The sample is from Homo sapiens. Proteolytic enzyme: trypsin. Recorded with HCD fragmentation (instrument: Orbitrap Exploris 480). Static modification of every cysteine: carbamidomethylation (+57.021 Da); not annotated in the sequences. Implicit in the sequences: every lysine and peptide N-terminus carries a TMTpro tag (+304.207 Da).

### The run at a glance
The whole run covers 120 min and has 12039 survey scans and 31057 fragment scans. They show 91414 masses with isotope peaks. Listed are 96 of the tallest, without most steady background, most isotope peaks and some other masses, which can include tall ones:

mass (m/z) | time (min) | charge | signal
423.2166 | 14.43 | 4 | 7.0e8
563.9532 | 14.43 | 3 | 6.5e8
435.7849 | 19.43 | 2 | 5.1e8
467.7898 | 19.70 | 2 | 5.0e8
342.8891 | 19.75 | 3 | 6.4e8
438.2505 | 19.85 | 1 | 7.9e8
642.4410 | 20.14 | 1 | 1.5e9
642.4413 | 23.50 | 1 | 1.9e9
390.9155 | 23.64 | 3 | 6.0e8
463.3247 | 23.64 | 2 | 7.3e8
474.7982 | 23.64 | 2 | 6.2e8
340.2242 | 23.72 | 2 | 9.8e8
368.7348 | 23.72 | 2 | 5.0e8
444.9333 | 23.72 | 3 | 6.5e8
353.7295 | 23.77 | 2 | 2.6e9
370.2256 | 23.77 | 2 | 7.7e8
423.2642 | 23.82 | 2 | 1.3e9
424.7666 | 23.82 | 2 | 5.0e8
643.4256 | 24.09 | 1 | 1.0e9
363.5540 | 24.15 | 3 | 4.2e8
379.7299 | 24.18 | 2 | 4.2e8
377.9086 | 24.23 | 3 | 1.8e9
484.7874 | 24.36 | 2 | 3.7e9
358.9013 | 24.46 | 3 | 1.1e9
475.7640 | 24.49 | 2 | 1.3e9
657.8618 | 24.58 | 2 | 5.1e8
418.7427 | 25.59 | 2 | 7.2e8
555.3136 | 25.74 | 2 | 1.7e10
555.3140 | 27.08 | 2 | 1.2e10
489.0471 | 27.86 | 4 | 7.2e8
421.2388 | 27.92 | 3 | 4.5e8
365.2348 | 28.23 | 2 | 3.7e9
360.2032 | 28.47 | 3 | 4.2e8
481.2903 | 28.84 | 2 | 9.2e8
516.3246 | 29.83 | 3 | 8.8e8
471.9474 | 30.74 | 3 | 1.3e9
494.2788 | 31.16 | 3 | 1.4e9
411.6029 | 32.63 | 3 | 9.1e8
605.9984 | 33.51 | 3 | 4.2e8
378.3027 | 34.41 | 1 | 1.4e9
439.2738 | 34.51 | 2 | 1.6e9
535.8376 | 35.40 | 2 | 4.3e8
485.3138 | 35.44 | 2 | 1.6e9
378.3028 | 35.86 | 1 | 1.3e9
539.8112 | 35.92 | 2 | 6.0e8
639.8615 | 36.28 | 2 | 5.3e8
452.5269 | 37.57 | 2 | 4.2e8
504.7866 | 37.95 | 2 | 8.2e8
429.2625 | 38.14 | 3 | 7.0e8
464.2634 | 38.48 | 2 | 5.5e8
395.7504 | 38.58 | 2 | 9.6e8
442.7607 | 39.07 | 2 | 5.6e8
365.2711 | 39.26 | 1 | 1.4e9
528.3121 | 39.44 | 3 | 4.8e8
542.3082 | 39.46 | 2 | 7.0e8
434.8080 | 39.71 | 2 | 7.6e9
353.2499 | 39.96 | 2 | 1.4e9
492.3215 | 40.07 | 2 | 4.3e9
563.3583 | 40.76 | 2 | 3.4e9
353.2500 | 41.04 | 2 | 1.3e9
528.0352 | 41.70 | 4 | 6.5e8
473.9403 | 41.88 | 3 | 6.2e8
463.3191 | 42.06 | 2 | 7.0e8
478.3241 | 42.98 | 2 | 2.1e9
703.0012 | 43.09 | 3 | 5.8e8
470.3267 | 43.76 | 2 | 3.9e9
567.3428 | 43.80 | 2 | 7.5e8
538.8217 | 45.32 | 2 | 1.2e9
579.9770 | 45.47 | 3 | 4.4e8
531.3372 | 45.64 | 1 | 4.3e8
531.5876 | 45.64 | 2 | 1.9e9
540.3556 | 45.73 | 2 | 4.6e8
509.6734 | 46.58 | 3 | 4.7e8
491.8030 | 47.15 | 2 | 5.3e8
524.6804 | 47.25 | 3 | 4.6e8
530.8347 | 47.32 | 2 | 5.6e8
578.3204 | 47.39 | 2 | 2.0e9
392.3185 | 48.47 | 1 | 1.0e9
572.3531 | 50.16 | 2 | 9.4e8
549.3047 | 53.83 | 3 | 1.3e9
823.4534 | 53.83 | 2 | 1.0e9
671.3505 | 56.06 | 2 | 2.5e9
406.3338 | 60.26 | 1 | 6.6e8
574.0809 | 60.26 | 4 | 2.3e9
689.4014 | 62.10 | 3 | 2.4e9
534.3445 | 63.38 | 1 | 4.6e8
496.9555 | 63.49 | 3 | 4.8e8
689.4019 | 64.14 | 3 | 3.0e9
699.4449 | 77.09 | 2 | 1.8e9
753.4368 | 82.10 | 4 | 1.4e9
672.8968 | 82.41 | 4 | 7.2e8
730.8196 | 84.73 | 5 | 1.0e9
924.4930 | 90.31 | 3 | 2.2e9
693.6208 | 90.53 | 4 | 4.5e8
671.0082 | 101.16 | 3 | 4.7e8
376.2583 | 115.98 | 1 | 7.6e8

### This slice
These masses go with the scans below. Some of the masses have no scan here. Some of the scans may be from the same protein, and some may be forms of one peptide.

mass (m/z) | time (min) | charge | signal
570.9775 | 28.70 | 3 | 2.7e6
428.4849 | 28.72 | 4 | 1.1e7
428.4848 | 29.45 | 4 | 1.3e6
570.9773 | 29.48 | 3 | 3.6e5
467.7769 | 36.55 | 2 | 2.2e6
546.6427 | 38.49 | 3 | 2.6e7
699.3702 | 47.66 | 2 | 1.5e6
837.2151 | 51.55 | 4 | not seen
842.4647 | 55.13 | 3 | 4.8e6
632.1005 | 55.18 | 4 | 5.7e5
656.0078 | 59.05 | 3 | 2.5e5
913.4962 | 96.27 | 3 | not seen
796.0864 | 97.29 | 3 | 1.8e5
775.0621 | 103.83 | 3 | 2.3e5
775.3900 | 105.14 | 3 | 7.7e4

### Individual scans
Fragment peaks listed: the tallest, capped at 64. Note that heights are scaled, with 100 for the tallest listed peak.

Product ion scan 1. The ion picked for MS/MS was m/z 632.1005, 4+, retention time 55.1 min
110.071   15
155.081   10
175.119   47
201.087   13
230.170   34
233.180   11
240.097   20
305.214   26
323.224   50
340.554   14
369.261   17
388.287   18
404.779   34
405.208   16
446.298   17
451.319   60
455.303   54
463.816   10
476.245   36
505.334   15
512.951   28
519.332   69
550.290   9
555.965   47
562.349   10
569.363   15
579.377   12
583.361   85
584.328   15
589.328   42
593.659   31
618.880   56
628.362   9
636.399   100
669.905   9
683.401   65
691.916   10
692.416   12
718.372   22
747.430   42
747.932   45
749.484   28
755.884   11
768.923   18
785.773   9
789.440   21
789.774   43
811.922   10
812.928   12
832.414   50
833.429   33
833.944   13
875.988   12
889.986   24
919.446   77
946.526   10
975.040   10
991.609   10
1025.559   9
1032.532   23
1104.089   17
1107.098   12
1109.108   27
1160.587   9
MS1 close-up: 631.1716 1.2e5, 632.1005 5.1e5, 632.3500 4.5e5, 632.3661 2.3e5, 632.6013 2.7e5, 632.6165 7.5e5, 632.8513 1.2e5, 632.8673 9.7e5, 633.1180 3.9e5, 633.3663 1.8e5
Peptide call: KATQQAEQLSNELATER, very strong
Protein: Myosin-11 (MYH11, P35749)
Peak assignments:
110.071   15 (?)
155.081   10 (?)
175.119   47 (y1)
201.087   13 (int. AE)
230.170   34 (?)
233.180   11 (?)
240.097   20 (?)
305.214   26 (cleaved tag)
323.224   50 (?)
340.554   14 (?)
369.261   17 (b1^2+)
388.287   18 (?)
404.779   34 (b2^2+)
405.208   16 (y3)
446.298   17 (b3-H2O^2+)
451.319   60 (?)
455.303   54 (b3^2+)
463.816   10 (?)
476.245   36 (y4)
505.334   15 (?)
512.951   28 (?)
519.332   69 (b4^2+)
550.290   9 (?)
555.965   47 (?)
562.349   10 (?)
569.363   15 (?)
579.377   12 (?)
583.361   85 (b5^2+)
584.328   15 (?)
589.328   42 (y5)
593.659   31 (?)
618.880   56 (b6^2+)
628.362   9 (?)
636.399   100 (?)
669.905   9 (?)
683.401   65 (b7^2+)
691.916   10 (?)
692.416   12 (?)
718.372   22 (y6)
747.430   42 (b8^2+)
747.932   45 (b8^2+ isotope)
749.484   28 (?)
755.884   11 (?)
768.923   18 (?)
785.773   9 (?)
789.440   21 (?)
789.774   43 (?)
811.922   10 (?)
812.928   12 (?)
832.414   50 (y7)
833.429   33 (?)
833.944   13 (?)
875.988   12 (?)
889.986   24 (?)
919.446   77 (y8)
946.526   10 (?)
975.040   10 (?)
991.609   10 (?)
1025.559   9 (?)
1032.532   23 (y9)
1104.089   17 (?)
1107.098   12 (?)
1109.108   27 (?)
1160.587   9 (y10)

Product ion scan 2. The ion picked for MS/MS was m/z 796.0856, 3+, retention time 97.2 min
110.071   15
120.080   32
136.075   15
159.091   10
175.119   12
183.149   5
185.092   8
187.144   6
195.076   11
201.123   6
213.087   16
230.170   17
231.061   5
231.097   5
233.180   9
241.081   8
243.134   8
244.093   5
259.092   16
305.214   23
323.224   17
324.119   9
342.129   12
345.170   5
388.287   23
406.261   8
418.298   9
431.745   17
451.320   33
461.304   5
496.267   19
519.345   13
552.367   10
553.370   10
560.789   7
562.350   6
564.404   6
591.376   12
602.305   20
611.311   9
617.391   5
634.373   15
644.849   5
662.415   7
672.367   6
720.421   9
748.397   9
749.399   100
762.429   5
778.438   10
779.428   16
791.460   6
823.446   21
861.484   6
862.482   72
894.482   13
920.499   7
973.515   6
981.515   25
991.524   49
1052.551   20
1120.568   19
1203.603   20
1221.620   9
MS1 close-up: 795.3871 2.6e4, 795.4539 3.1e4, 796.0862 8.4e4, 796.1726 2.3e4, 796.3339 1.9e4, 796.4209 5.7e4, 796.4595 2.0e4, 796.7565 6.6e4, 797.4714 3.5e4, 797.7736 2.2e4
Peptide call: TIDDLEETLASAKEEN, very strong
Protein: Isoform 2 of Tropomyosin beta chain (TPM2, P07951-2) (or a close relative)
Peak assignments:
110.071   15 (?)
120.080   32 (?)
136.075   15 (?)
159.091   10 (?)
175.119   12 (?)
183.149   5 (?)
185.092   8 (?)
187.144   6 (?)
195.076   11 (?)
201.123   6 (?)
213.087   16 (int. ET-H2O)
230.170   17 (?)
231.061   5 (int. DD)
231.097   5 (int. ET)
233.180   9 (?)
241.081   8 (int. EE-H2O)
243.134   8 (int. LE)
244.093   5 (y2-H2O)
259.092   16 (int. EE)
305.214   23 (cleaved tag)
323.224   17 (?)
324.119   9 (?)
342.129   12 (?)
345.170   5 (?)
388.287   23 (?)
406.261   8 (b1)
418.298   9 (?)
431.745   17 (?)
451.320   33 (?)
461.304   5 (?)
496.267   19 (?)
519.345   13 (b2)
552.367   10 (?)
553.370   10 (?)
560.789   7 (?)
562.350   6 (int. KE)
564.404   6 (?)
591.376   12 (int. SAK)
602.305   20 (?)
611.311   9 (?)
617.391   5 (?)
634.373   15 (b3)
644.849   5 (?)
662.415   7 (int. ASAK)
672.367   6 (?)
720.421   9 (int. SAKE)
748.397   9 (?)
749.399   100 (b4)
762.429   5 (int. AKEE)
778.438   10 (?)
779.428   16 (?)
791.460   6 (?)
823.446   21 (y4)
861.484   6 (?)
862.482   72 (b5)
894.482   13 (y5)
920.499   7 (?)
973.515   6 (b6-H2O)
981.515   25 (y6)
991.524   49 (b6)
1052.551   20 (y7)
1120.568   19 (b7)
1203.603   20 (b8-H2O)
1221.620   9 (b8)

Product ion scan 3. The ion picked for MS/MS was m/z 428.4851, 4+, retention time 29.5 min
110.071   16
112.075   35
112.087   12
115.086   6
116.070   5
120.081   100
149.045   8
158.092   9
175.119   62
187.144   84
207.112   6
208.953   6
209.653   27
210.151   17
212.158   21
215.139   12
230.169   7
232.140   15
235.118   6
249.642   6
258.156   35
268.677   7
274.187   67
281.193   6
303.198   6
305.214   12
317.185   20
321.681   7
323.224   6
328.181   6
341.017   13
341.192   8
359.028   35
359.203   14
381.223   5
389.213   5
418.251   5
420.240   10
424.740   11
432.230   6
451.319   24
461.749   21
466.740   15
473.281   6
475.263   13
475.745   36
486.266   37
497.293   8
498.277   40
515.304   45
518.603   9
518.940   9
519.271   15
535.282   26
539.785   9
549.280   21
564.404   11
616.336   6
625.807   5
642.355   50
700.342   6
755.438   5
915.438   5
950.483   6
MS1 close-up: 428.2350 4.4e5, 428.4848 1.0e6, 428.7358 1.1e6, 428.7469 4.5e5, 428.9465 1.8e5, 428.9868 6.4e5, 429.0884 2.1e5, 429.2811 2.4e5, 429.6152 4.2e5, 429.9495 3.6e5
Peptide call: RGN[Deamidated]ETSFVPSRR, very strong
Protein: Myosin-11 (MYH11, P35749)
Peak assignments:
110.071   16 (?)
112.075   35 (?)
112.087   12 (imm(R-NH3))
115.086   6 (?)
116.070   5 (?)
120.081   100 (imm(F))
149.045   8 (?)
158.092   9 (y1-NH3)
175.119   62 (y1)
187.144   84 (?)
207.112   6 (?)
208.953   6 (?)
209.653   27 (?)
210.151   17 (?)
212.158   21 (?)
215.139   12 (?)
230.169   7 (?)
232.140   15 (?)
235.118   6 (?)
249.642   6 (y4-NH3^2+)
258.156   35 (y4^2+)
268.677   7 (?)
274.187   67 (?)
281.193   6 (?)
303.198   6 (?)
305.214   12 (cleaved tag)
317.185   20 (b3^2+)
321.681   7 (?)
323.224   6 (?)
328.181   6 (?)
341.017   13 (?)
341.192   8 (int. PSR)
359.028   35 (?)
359.203   14 (?)
381.223   5 (y6^2+)
389.213   5 (?)
418.251   5 (y3)
420.240   10 (?)
424.740   11 (y7^2+)
432.230   6 (b5^2+)
451.319   24 (?)
461.749   21 (?)
466.740   15 (b6-H2O^2+)
473.281   6 (?)
475.263   13 (y8^2+)
475.745   36 (b6^2+)
486.266   37 (?)
497.293   8 (y4-H2O)
498.277   40 (y4-NH3)
515.304   45 (y4)
518.603   9 (?)
518.940   9 (?)
519.271   15 (?)
535.282   26 (?)
539.785   9 (y9^2+)
549.280   21 (b7^2+)
564.404   11 (?)
616.336   6 (b3-NH3)
625.807   5 (y11^2+)
642.355   50 (?)
700.342   6 (?)
755.438   5 (?)
915.438   5 (?)
950.483   6 (b6)

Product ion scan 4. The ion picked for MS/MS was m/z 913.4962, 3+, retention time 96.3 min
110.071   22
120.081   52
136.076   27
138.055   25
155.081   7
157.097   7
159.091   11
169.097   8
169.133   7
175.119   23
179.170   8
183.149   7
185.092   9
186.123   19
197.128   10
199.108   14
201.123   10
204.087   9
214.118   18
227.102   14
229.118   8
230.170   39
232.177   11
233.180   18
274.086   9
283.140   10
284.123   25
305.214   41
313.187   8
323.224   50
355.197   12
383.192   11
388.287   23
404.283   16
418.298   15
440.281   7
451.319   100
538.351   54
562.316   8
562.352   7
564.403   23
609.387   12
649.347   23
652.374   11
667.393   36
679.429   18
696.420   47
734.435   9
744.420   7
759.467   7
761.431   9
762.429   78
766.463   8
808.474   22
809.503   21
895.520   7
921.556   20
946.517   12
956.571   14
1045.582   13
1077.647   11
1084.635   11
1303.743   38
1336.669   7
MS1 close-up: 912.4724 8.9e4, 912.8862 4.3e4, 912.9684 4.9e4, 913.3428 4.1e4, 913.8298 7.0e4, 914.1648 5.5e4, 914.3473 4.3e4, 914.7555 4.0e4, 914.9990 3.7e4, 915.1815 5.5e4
Peptide call: EQSLPSVM[Oxidation]GSVPEGVLEDIK, very strong
Protein: Actin-related protein 10 (ACTR10, Q9NZ32)
Peak assignments:
110.071   22 (?)
120.081   52 (?)
136.076   27 (?)
138.055   25 (?)
155.081   7 (?)
157.097   7 (?)
159.091   11 (?)
169.097   8 (?)
169.133   7 (?)
175.119   23 (?)
179.170   8 (?)
183.149   7 (?)
185.092   9 (?)
186.123   19 (?)
197.128   10 (?)
199.108   14 (?)
201.123   10 (?)
204.087   9 (?)
214.118   18 (?)
227.102   14 (?)
229.118   8 (?)
230.170   39 (?)
232.177   11 (?)
233.180   18 (?)
274.086   9 (?)
283.140   10 (?)
284.123   25 (int. PEG)
305.214   41 (cleaved tag)
313.187   8 (?)
323.224   50 (?)
355.197   12 (?)
383.192   11 (int. VPEG)
388.287   23 (?)
404.283   16 (?)
418.298   15 (?)
440.281   7 (?)
451.319   100 (y1)
538.351   54 (?)
562.316   8 (b2)
562.352   7 (?)
564.403   23 (y2)
609.387   12 (?)
649.347   23 (b3)
652.374   11 (y9^2+)
667.393   36 (?)
679.429   18 (y3)
696.420   47 (?)
734.435   9 (a4)
744.420   7 (b4-H2O)
759.467   7 (?)
761.431   9 (?)
762.429   78 (b4)
766.463   8 (?)
808.474   22 (y4)
809.503   21 (?)
895.520   7 (?)
921.556   20 (y5)
946.517   12 (b6)
956.571   14 (?)
1045.582   13 (b7)
1077.647   11 (y7)
1084.635   11 (?)
1303.743   38 (y9)
1336.669   7 (b10)

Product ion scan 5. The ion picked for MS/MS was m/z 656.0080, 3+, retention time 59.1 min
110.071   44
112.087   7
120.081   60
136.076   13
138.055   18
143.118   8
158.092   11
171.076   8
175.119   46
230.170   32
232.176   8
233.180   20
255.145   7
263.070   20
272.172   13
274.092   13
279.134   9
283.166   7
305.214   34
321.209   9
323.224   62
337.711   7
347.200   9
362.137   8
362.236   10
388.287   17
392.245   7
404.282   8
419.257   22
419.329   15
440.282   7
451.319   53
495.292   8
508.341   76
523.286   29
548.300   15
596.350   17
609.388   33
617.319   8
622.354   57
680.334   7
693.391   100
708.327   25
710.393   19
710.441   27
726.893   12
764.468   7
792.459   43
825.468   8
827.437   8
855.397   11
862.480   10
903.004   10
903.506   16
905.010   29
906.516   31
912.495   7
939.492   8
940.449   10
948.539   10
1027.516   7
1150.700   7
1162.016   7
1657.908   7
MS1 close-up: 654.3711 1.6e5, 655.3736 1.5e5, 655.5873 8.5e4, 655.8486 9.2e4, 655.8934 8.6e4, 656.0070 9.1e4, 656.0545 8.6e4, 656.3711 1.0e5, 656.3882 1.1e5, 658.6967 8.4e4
Peptide call: SMVAVM[Oxidation]DSDTTGK, very strong
Protein: Calpain small subunit 1 (CAPNS1, P04632)
Peak assignments:
110.071   44 (?)
112.087   7 (?)
120.081   60 (?)
136.076   13 (?)
138.055   18 (?)
143.118   8 (?)
158.092   11 (?)
171.076   8 (?)
175.119   46 (?)
230.170   32 (?)
232.176   8 (?)
233.180   20 (?)
255.145   7 (?)
263.070   20 (?)
272.172   13 (?)
274.092   13 (?)
279.134   9 (?)
283.166   7 (?)
305.214   34 (cleaved tag)
321.209   9 (?)
323.224   62 (?)
337.711   7 (?)
347.200   9 (?)
362.137   8 (int. VM[Oxidation]D)
362.236   10 (?)
388.287   17 (?)
392.245   7 (b1)
404.282   8 (?)
419.257   22 (?)
419.329   15 (?)
440.282   7 (?)
451.319   53 (y1)
495.292   8 (a2)
508.341   76 (y2)
523.286   29 (b2)
548.300   15 (?)
596.350   17 (?)
609.388   33 (y3)
617.319   8 (?)
622.354   57 (b3)
680.334   7 (?)
693.391   100 (b4)
708.327   25 (?)
710.393   19 (?)
710.441   27 (y4)
726.893   12 (?)
764.468   7 (a5)
792.459   43 (b5)
825.468   8 (y5)
827.437   8 (?)
855.397   11 (?)
862.480   10 (?)
903.004   10 (?)
903.506   16 (?)
905.010   29 (?)
906.516   31 (?)
912.495   7 (y6)
939.492   8 (b6)
940.449   10 (?)
948.539   10 (?)
1027.516   7 (y7)
1150.700   7 (?)
1162.016   7 (?)
1657.908   7 (?)

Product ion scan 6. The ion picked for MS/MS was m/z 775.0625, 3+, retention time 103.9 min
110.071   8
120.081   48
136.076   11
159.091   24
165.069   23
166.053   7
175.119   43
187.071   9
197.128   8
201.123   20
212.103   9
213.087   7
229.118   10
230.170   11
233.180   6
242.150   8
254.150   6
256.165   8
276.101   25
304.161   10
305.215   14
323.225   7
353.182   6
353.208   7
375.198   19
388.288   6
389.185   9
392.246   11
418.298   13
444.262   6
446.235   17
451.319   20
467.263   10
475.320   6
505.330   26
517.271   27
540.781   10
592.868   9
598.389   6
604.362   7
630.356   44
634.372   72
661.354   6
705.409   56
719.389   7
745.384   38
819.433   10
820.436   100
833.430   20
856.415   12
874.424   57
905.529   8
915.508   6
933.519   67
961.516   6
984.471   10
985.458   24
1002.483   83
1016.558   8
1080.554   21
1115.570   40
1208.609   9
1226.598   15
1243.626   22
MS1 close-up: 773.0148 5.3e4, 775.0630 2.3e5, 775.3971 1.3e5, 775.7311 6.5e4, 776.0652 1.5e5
Peptide call: SLEADLM[Oxidation]QLQEDLAAAER, very strong
Protein: Myosin-11 (MYH11, P35749)
Peak assignments:
110.071   8 (?)
120.081   48 (?)
136.076   11 (?)
159.091   24 (?)
165.069   23 (?)
166.053   7 (?)
175.119   43 (y1)
187.071   9 (int. AD)
197.128   8 (?)
201.123   20 (int. DL-CO)
212.103   9 (?)
213.087   7 (?)
229.118   10 (int. DL)
230.170   11 (?)
233.180   6 (?)
242.150   8 (int. QL)
254.150   6 (?)
256.165   8 (int. LAA)
276.101   25 (int. M[Oxidation]Q)
304.161   10 (y2)
305.215   14 (cleaved tag)
323.225   7 (?)
353.182   6 (?)
353.208   7 (?)
375.198   19 (y3)
388.288   6 (?)
389.185   9 (int. LM[Oxidation]Q)
392.246   11 (b1)
418.298   13 (?)
444.262   6 (?)
446.235   17 (y4)
451.319   20 (?)
467.263   10 (?)
475.320   6 (?)
505.330   26 (b2)
517.271   27 (y5)
540.781   10 (?)
592.868   9 (?)
598.389   6 (?)
604.362   7 (?)
630.356   44 (y6)
634.372   72 (b3)
661.354   6 (?)
705.409   56 (b4)
719.389   7 (?)
745.384   38 (y7)
819.433   10 (?)
820.436   100 (b5)
833.430   20 (?)
856.415   12 (y8-H2O)
874.424   57 (y8)
905.529   8 (a6)
915.508   6 (b6-H2O)
933.519   67 (b6)
961.516   6 (?)
984.471   10 (y9-H2O)
985.458   24 (y9-NH3)
1002.483   83 (y9)
1016.558   8 (b7-CH4SO)
1080.554   21 (b7)
1115.570   40 (y10)
1208.609   9 (b8)
1226.598   15 (y11-NH3)
1243.626   22 (y11)

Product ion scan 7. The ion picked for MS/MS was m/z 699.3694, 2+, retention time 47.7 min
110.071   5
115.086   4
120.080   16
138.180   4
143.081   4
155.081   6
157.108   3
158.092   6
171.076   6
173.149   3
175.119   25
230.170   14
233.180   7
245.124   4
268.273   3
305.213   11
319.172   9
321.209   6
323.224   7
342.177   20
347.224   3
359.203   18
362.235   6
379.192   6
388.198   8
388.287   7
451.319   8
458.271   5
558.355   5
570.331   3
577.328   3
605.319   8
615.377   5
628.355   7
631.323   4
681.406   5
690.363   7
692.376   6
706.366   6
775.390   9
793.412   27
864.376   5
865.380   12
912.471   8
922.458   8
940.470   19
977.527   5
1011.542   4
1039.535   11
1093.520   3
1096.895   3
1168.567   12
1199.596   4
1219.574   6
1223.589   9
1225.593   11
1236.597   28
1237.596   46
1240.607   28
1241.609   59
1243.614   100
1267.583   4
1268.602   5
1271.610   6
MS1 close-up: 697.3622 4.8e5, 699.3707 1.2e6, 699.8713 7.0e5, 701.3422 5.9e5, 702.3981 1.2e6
Peptide call: GNETSFVPSR, very strong
Protein: Myosin-11 (MYH11, P35749)
Peak assignments:
110.071   5 (?)
115.086   4 (?)
120.080   16 (imm(F))
138.180   4 (?)
143.081   4 (?)
155.081   6 (?)
157.108   3 (y1-H2O)
158.092   6 (y1-NH3)
171.076   6 (?)
173.149   3 (?)
175.119   25 (y1)
230.170   14 (?)
233.180   7 (?)
245.124   4 (y2-NH3)
268.273   3 (?)
305.213   11 (cleaved tag)
319.172   9 (?)
321.209   6 (?)
323.224   7 (?)
342.177   20 (y3-NH3)
347.224   3 (?)
359.203   18 (y3)
362.235   6 (b1)
379.192   6 (?)
388.198   8 (?)
388.287   7 (?)
451.319   8 (?)
458.271   5 (y4)
558.355   5 (?)
570.331   3 (?)
577.328   3 (a3)
605.319   8 (b3)
615.377   5 (?)
628.355   7 (?)
631.323   4 (?)
681.406   5 (?)
690.363   7 (precursor-H2O^2+)
692.376   6 (y6)
706.366   6 (b4)
775.390   9 (b5-H2O)
793.412   27 (?)
864.376   5 (?)
865.380   12 (?)
912.471   8 (a6)
922.458   8 (y8)
940.470   19 (b6)
977.527   5 (?)
1011.542   4 (a7)
1039.535   11 (b7)
1093.520   3 (?)
1096.895   3 (?)
1168.567   12 (?)
1199.596   4 (?)
1219.574   6 (?)
1223.589   9 (?)
1225.593   11 (?)
1236.597   28 (?)
1237.596   46 (?)
1240.607   28 (?)
1241.609   59 (?)
1243.614   100 (?)
1267.583   4 (?)
1268.602   5 (?)
1271.610   6 (?)

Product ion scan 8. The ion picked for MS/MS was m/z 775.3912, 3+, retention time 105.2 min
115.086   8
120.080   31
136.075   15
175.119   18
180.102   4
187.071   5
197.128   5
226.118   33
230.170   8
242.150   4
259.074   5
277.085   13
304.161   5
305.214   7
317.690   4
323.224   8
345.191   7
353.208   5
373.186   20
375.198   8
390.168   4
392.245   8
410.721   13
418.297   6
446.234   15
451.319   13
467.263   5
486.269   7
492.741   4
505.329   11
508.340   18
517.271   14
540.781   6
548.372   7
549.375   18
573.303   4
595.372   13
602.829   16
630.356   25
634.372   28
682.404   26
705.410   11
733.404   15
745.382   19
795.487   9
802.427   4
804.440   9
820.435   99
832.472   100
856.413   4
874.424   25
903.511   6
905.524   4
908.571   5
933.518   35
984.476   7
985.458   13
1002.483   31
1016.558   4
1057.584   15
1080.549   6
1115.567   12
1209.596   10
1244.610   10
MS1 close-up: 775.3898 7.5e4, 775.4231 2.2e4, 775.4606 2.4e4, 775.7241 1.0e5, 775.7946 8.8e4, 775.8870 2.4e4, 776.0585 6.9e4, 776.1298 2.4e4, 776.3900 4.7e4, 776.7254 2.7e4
Relative to scan 6, this peptide measures about 0.99 Da heavier. Recurring here: scan 6's y3, y4, y5, y6, y7, y8, y9 and y10. Moved by the same mass: scan 6's b8 to 1209.596, y11 to 1244.610.
Peptide call: SLEADLM[Oxidation]Q[Deamidated]LQEDLAAAER, very strong
Protein: Myosin-11 (MYH11, P35749)
Peak assignments:
115.086   8 (?)
120.080   31 (?)
136.075   15 (?)
175.119   18 (y1)
180.102   4 (?)
187.071   5 (int. AD)
197.128   5 (?)
226.118   33 (?)
230.170   8 (?)
242.150   4 (int. LQ)
259.074   5 (?)
277.085   13 (int. M[Oxidation]Q[Deamidated])
304.161   5 (y2)
305.214   7 (cleaved tag)
317.690   4 (?)
323.224   8 (?)
345.191   7 (?)
353.208   5 (?)
373.186   20 (?)
375.198   8 (y3)
390.168   4 (int. LM[Oxidation]Q[Deamidated])
392.245   8 (b1)
410.721   13 (?)
418.297   6 (?)
446.234   15 (y4)
451.319   13 (?)
467.263   5 (?)
486.269   7 (?)
492.741   4 (y9-H2O^2+)
505.329   11 (b2)
508.340   18 (?)
517.271   14 (y5)
540.781   6 (?)
548.372   7 (?)
549.375   18 (?)
573.303   4 (?)
595.372   13 (?)
602.829   16 (?)
630.356   25 (y6)
634.372   28 (b3)
682.404   26 (?)
705.410   11 (b4)
733.404   15 (?)
745.382   19 (y7)
795.487   9 (?)
802.427   4 (b5-H2O)
804.440   9 (?)
820.435   99 (b5)
832.472   100 (?)
856.413   4 (y8-H2O)
874.424   25 (y8)
903.511   6 (?)
905.524   4 (a6)
908.571   5 (?)
933.518   35 (b6)
984.476   7 (y9-H2O)
985.458   13 (y9-NH3)
1002.483   31 (y9)
1016.558   4 (b7-CH4SO)
1057.584   15 (?)
1080.549   6 (b7)
1115.567   12 (y10)
1209.596   10 (b8)
1244.610   10 (y11)

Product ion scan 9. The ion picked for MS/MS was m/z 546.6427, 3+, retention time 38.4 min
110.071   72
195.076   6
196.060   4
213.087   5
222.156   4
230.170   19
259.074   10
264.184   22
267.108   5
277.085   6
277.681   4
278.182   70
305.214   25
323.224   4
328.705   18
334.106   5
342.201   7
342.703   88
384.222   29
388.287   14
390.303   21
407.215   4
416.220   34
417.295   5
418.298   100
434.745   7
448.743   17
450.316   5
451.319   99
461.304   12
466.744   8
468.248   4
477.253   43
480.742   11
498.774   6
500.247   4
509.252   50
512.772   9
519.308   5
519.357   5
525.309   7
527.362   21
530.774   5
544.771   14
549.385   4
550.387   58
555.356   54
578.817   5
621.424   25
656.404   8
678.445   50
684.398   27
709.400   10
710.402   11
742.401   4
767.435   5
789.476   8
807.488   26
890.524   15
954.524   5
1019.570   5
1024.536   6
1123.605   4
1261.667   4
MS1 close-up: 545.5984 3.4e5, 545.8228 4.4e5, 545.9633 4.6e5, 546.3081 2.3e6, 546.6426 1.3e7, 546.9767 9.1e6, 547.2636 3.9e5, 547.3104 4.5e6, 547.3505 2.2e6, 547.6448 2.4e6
Peptide call: LHEM[Oxidation]EGAVK, very strong
Protein: Myosin-11 (MYH11, P35749)
Peak assignments:
110.071   72 (imm(H))
195.076   6 (?)
196.060   4 (?)
213.087   5 (?)
222.156   4 (?)
230.170   19 (?)
259.074   10 (int. EM[Oxidation]-H2O)
264.184   22 (?)
267.108   5 (int. HE)
277.085   6 (int. EM[Oxidation])
277.681   4 (?)
278.182   70 (b2^2+)
305.214   25 (cleaved tag)
323.224   4 (?)
328.705   18 (?)
334.106   5 (int. M[Oxidation]EG)
342.201   7 (?)
342.703   88 (b3^2+)
384.222   29 (?)
388.287   14 (?)
390.303   21 (a1)
407.215   4 (b4-H2O^2+)
416.220   34 (b4^2+)
417.295   5 (?)
418.298   100 (b1)
434.745   7 (?)
448.743   17 (?)
450.316   5 (?)
451.319   99 (y1)
461.304   12 (?)
466.744   8 (?)
468.248   4 (?)
477.253   43 (?)
480.742   11 (b5^2+)
498.774   6 (?)
500.247   4 (b6-H2O^2+)
509.252   50 (b6^2+)
512.772   9 (?)
519.308   5 (?)
519.357   5 (?)
525.309   7 (precursor-CH4SO^3+)
527.362   21 (a2)
530.774   5 (?)
544.771   14 (b7^2+)
549.385   4 (?)
550.387   58 (y2)
555.356   54 (b2)
578.817   5 (?)
621.424   25 (y3)
656.404   8 (a3)
678.445   50 (y4)
684.398   27 (b3)
709.400   10 (?)
710.402   11 (?)
742.401   4 (?)
767.435   5 (b4-CH4SO)
789.476   8 (y5-H2O)
807.488   26 (y5)
890.524   15 (y6-CH4SO)
954.524   5 (y6)
1019.570   5 (y7-CH4SO)
1024.536   6 (b7-CH4SO)
1123.605   4 (b8-CH4SO)
1261.667   4 (?)

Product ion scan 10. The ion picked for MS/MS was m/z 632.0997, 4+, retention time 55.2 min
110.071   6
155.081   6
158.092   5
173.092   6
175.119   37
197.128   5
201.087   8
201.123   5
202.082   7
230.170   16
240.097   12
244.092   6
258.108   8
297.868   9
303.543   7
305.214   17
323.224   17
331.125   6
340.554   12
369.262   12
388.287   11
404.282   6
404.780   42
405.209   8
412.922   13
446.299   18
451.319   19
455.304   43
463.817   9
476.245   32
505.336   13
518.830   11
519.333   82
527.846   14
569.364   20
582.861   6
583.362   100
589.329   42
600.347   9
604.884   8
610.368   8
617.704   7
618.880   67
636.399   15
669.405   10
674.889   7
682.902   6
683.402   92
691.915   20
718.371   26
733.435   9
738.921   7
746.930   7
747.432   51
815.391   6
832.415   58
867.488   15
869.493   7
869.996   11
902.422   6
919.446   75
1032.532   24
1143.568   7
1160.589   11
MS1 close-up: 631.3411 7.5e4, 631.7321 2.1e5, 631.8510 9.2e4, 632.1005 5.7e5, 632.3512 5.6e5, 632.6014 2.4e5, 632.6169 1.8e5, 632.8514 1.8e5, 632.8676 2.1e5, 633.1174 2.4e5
The same precursor as scan 1 and at about the same time. Recurring here: scan 1's y3, y4, y5, y6, y7, y8, y9 and y10.
Peptide call: KATQQAEQLSNELATER, very strong
Protein: Myosin-11 (MYH11, P35749)
Peak assignments:
110.071   6 (?)
155.081   6 (int. AT-H2O)
158.092   5 (y1-NH3)
173.092   6 (int. AT)
175.119   37 (y1)
197.128   5 (?)
201.087   8 (int. AE)
201.123   5 (int. LS)
202.082   7 (int. SN)
230.170   16 (?)
240.097   12 (int. EQ-H2O)
244.092   6 (int. NE)
258.108   8 (int. EQ)
297.868   9 (?)
303.543   7 (?)
305.214   17 (cleaved tag)
323.224   17 (?)
331.125   6 (int. SNE)
340.554   12 (?)
369.262   12 (b1^2+)
388.287   11 (?)
404.282   6 (?)
404.780   42 (b2^2+)
405.209   8 (y3)
412.922   13 (?)
446.299   18 (b3-H2O^2+)
451.319   19 (?)
455.304   43 (b3^2+)
463.817   9 (?)
476.245   32 (y4)
505.336   13 (?)
518.830   11 (?)
519.333   82 (b4^2+)
527.846   14 (?)
569.364   20 (?)
582.861   6 (?)
583.362   100 (b5^2+)
589.329   42 (y5)
600.347   9 (?)
604.884   8 (?)
610.368   8 (b6-NH3^2+)
617.704   7 (?)
618.880   67 (b6^2+)
636.399   15 (?)
669.405   10 (?)
674.889   7 (b7-NH3^2+)
682.902   6 (?)
683.402   92 (b7^2+)
691.915   20 (?)
718.371   26 (y6)
733.435   9 (?)
738.921   7 (b8-NH3^2+)
746.930   7 (?)
747.432   51 (b8^2+)
815.391   6 (y7-NH3)
832.415   58 (y7)
867.488   15 (?)
869.493   7 (?)
869.996   11 (?)
902.422   6 (y8-NH3)
919.446   75 (y8)
1032.532   24 (y9)
1143.568   7 (y10-NH3)
1160.589   11 (y10)

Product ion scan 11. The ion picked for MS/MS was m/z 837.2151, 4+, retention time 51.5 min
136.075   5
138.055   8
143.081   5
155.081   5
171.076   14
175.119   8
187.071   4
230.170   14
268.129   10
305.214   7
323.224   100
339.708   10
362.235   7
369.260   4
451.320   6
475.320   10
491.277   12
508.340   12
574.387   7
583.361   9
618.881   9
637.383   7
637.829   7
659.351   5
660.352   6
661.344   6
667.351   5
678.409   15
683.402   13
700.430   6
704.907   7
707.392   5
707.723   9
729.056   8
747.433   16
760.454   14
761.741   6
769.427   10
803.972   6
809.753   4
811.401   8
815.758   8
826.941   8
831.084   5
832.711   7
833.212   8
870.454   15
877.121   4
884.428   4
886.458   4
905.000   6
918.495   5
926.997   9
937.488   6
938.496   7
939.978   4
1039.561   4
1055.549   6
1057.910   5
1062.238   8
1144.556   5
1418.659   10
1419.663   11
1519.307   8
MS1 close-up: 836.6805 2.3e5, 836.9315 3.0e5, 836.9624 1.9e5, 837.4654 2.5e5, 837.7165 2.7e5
Compared with scan 1, the neutral mass is about 820.46 Da heavier. Shared peaks include that scan's b1^2+, b5^2+, b6^2+, b7^2+ and b8^2+.
Peptide call: KATQQAEQLSN[Deamidated]ELATERSTAQK, strong
Protein: Myosin-11 (MYH11, P35749)
Peak assignments:
136.075   5 (?)
138.055   8 (?)
143.081   5 (?)
155.081   5 (?)
171.076   14 (?)
175.119   8 (?)
187.071   4 (?)
230.170   14 (?)
268.129   10 (?)
305.214   7 (cleaved tag)
323.224   100 (?)
339.708   10 (?)
362.235   7 (?)
369.260   4 (b1^2+)
451.320   6 (y1)
475.320   10 (?)
491.277   12 (?)
508.340   12 (?)
574.387   7 (?)
583.361   9 (b5^2+)
618.881   9 (b6^2+)
637.383   7 (?)
637.829   7 (?)
659.351   5 (?)
660.352   6 (?)
661.344   6 (?)
667.351   5 (?)
678.409   15 (?)
683.402   13 (b7^2+)
700.430   6 (?)
704.907   7 (y10^2+)
707.392   5 (?)
707.723   9 (?)
729.056   8 (?)
747.433   16 (b8^2+)
760.454   14 (?)
761.741   6 (?)
769.427   10 (y11^2+)
803.972   6 (b9^2+)
809.753   4 (?)
811.401   8 (?)
815.758   8 (?)
826.941   8 (y12^2+)
831.084   5 (?)
832.711   7 (precursor-H2O^4+)
833.212   8 (?)
870.454   15 (y13^2+)
877.121   4 (?)
884.428   4 (?)
886.458   4 (?)
905.000   6 (b11^2+)
918.495   5 (?)
926.997   9 (y14^2+)
937.488   6 (?)
938.496   7 (?)
939.978   4 (?)
1039.561   4 (?)
1055.549   6 (y16^2+)
1057.910   5 (?)
1062.238   8 (?)
1144.556   5 (?)
1418.659   10 (?)
1419.663   11 (?)
1519.307   8 (?)

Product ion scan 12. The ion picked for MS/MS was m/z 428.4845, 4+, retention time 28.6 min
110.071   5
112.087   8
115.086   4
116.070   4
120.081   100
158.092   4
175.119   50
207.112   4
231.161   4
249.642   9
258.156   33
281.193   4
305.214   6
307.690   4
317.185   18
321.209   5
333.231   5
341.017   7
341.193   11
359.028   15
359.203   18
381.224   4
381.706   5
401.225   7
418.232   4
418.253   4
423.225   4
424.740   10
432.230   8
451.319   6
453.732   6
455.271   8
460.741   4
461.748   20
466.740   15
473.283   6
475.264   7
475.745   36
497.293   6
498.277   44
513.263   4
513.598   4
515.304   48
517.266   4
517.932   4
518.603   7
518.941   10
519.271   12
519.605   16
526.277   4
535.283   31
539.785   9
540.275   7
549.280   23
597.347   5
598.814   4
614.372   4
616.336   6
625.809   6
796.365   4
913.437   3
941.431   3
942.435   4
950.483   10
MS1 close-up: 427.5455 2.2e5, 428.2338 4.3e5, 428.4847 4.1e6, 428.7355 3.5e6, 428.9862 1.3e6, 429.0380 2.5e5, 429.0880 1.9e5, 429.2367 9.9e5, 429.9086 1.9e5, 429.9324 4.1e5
The same precursor as scan 3. Recurring here: that scan's y3, y4, y4^2+, y6^2+, y7^2+, y8^2+, y9^2+ and y11^2+.
Peptide call: RGN[Deamidated]ETSFVPSRR, very strong
Protein: Myosin-11 (MYH11, P35749)
Peak assignments:
110.071   5 (?)
112.087   8 (imm(R-NH3))
115.086   4 (?)
116.070   4 (?)
120.081   100 (imm(F))
158.092   4 (y1-NH3)
175.119   50 (y1)
207.112   4 (?)
231.161   4 (b1^2+)
249.642   9 (y4-NH3^2+)
258.156   33 (y4^2+)
281.193   4 (?)
305.214   6 (cleaved tag)
307.690   4 (y5^2+)
317.185   18 (b3^2+)
321.209   5 (?)
333.231   5 (?)
341.017   7 (?)
341.193   11 (int. PSR)
359.028   15 (?)
359.203   18 (?)
381.224   4 (y6^2+)
381.706   5 (b4^2+)
401.225   7 (y3-NH3)
418.232   4 (?)
418.253   4 (y3)
423.225   4 (b5-H2O^2+)
424.740   10 (y7^2+)
432.230   8 (b5^2+)
451.319   6 (?)
453.732   6 (?)
455.271   8 (?)
460.741   4 (?)
461.748   20 (?)
466.740   15 (b6-H2O^2+)
473.283   6 (?)
475.264   7 (y8^2+)
475.745   36 (b6^2+)
497.293   6 (y4-H2O)
498.277   44 (y4-NH3)
513.263   4 (?)
513.598   4 (?)
515.304   48 (y4)
517.266   4 (?)
517.932   4 (?)
518.603   7 (?)
518.941   10 (?)
519.271   12 (?)
519.605   16 (?)
526.277   4 (?)
535.283   31 (?)
539.785   9 (y9^2+)
540.275   7 (b7-H2O^2+)
549.280   23 (b7^2+)
597.347   5 (y5-NH3)
598.814   4 (b8^2+)
614.372   4 (y5)
616.336   6 (b3-NH3)
625.809   6 (y11^2+)
796.365   4 (?)
913.437   3 (?)
941.431   3 (?)
942.435   4 (?)
950.483   10 (b6)

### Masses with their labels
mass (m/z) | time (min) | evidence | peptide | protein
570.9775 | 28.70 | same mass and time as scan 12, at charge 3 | RGN[Deamidated]ETSFVPSRR | MYH11
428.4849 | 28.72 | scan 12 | RGN[Deamidated]ETSFVPSRR | MYH11
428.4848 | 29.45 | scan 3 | RGN[Deamidated]ETSFVPSRR | MYH11
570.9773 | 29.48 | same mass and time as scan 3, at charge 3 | RGN[Deamidated]ETSFVPSRR | MYH11
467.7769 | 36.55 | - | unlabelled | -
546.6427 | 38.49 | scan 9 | LHEM[Oxidation]EGAVK | MYH11
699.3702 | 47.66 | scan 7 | GNETSFVPSR | MYH11
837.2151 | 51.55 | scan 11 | KATQQAEQLSN[Deamidated]ELATERSTAQK | MYH11
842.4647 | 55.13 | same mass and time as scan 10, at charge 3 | KATQQAEQLSNELATER | MYH11
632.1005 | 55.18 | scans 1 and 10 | KATQQAEQLSNELATER | MYH11
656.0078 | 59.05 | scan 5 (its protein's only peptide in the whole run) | SMVAVM[Oxidation]DSDTTGK | CAPNS1 (rests on one peptide)
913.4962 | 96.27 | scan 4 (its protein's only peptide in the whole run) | EQSLPSVM[Oxidation]GSVPEGVLEDIK | ACTR10 (rests on one peptide)
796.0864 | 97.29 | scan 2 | TIDDLEETLASAKEEN | TPM2 (or a close relative)
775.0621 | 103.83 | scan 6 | SLEADLM[Oxidation]QLQEDLAAAER | MYH11
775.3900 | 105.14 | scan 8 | SLEADLM[Oxidation]Q[Deamidated]LQEDLAAAER | MYH11

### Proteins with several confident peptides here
- Scans 1, 3, 6, 7, 8, 9, 10, 11 and 12: 6 peptides of Myosin-11 (MYH11, P35749). These scans cover residues 1684-1701, 1761-1782, 1801-1809 and 1930-1941 of its 1972 residues.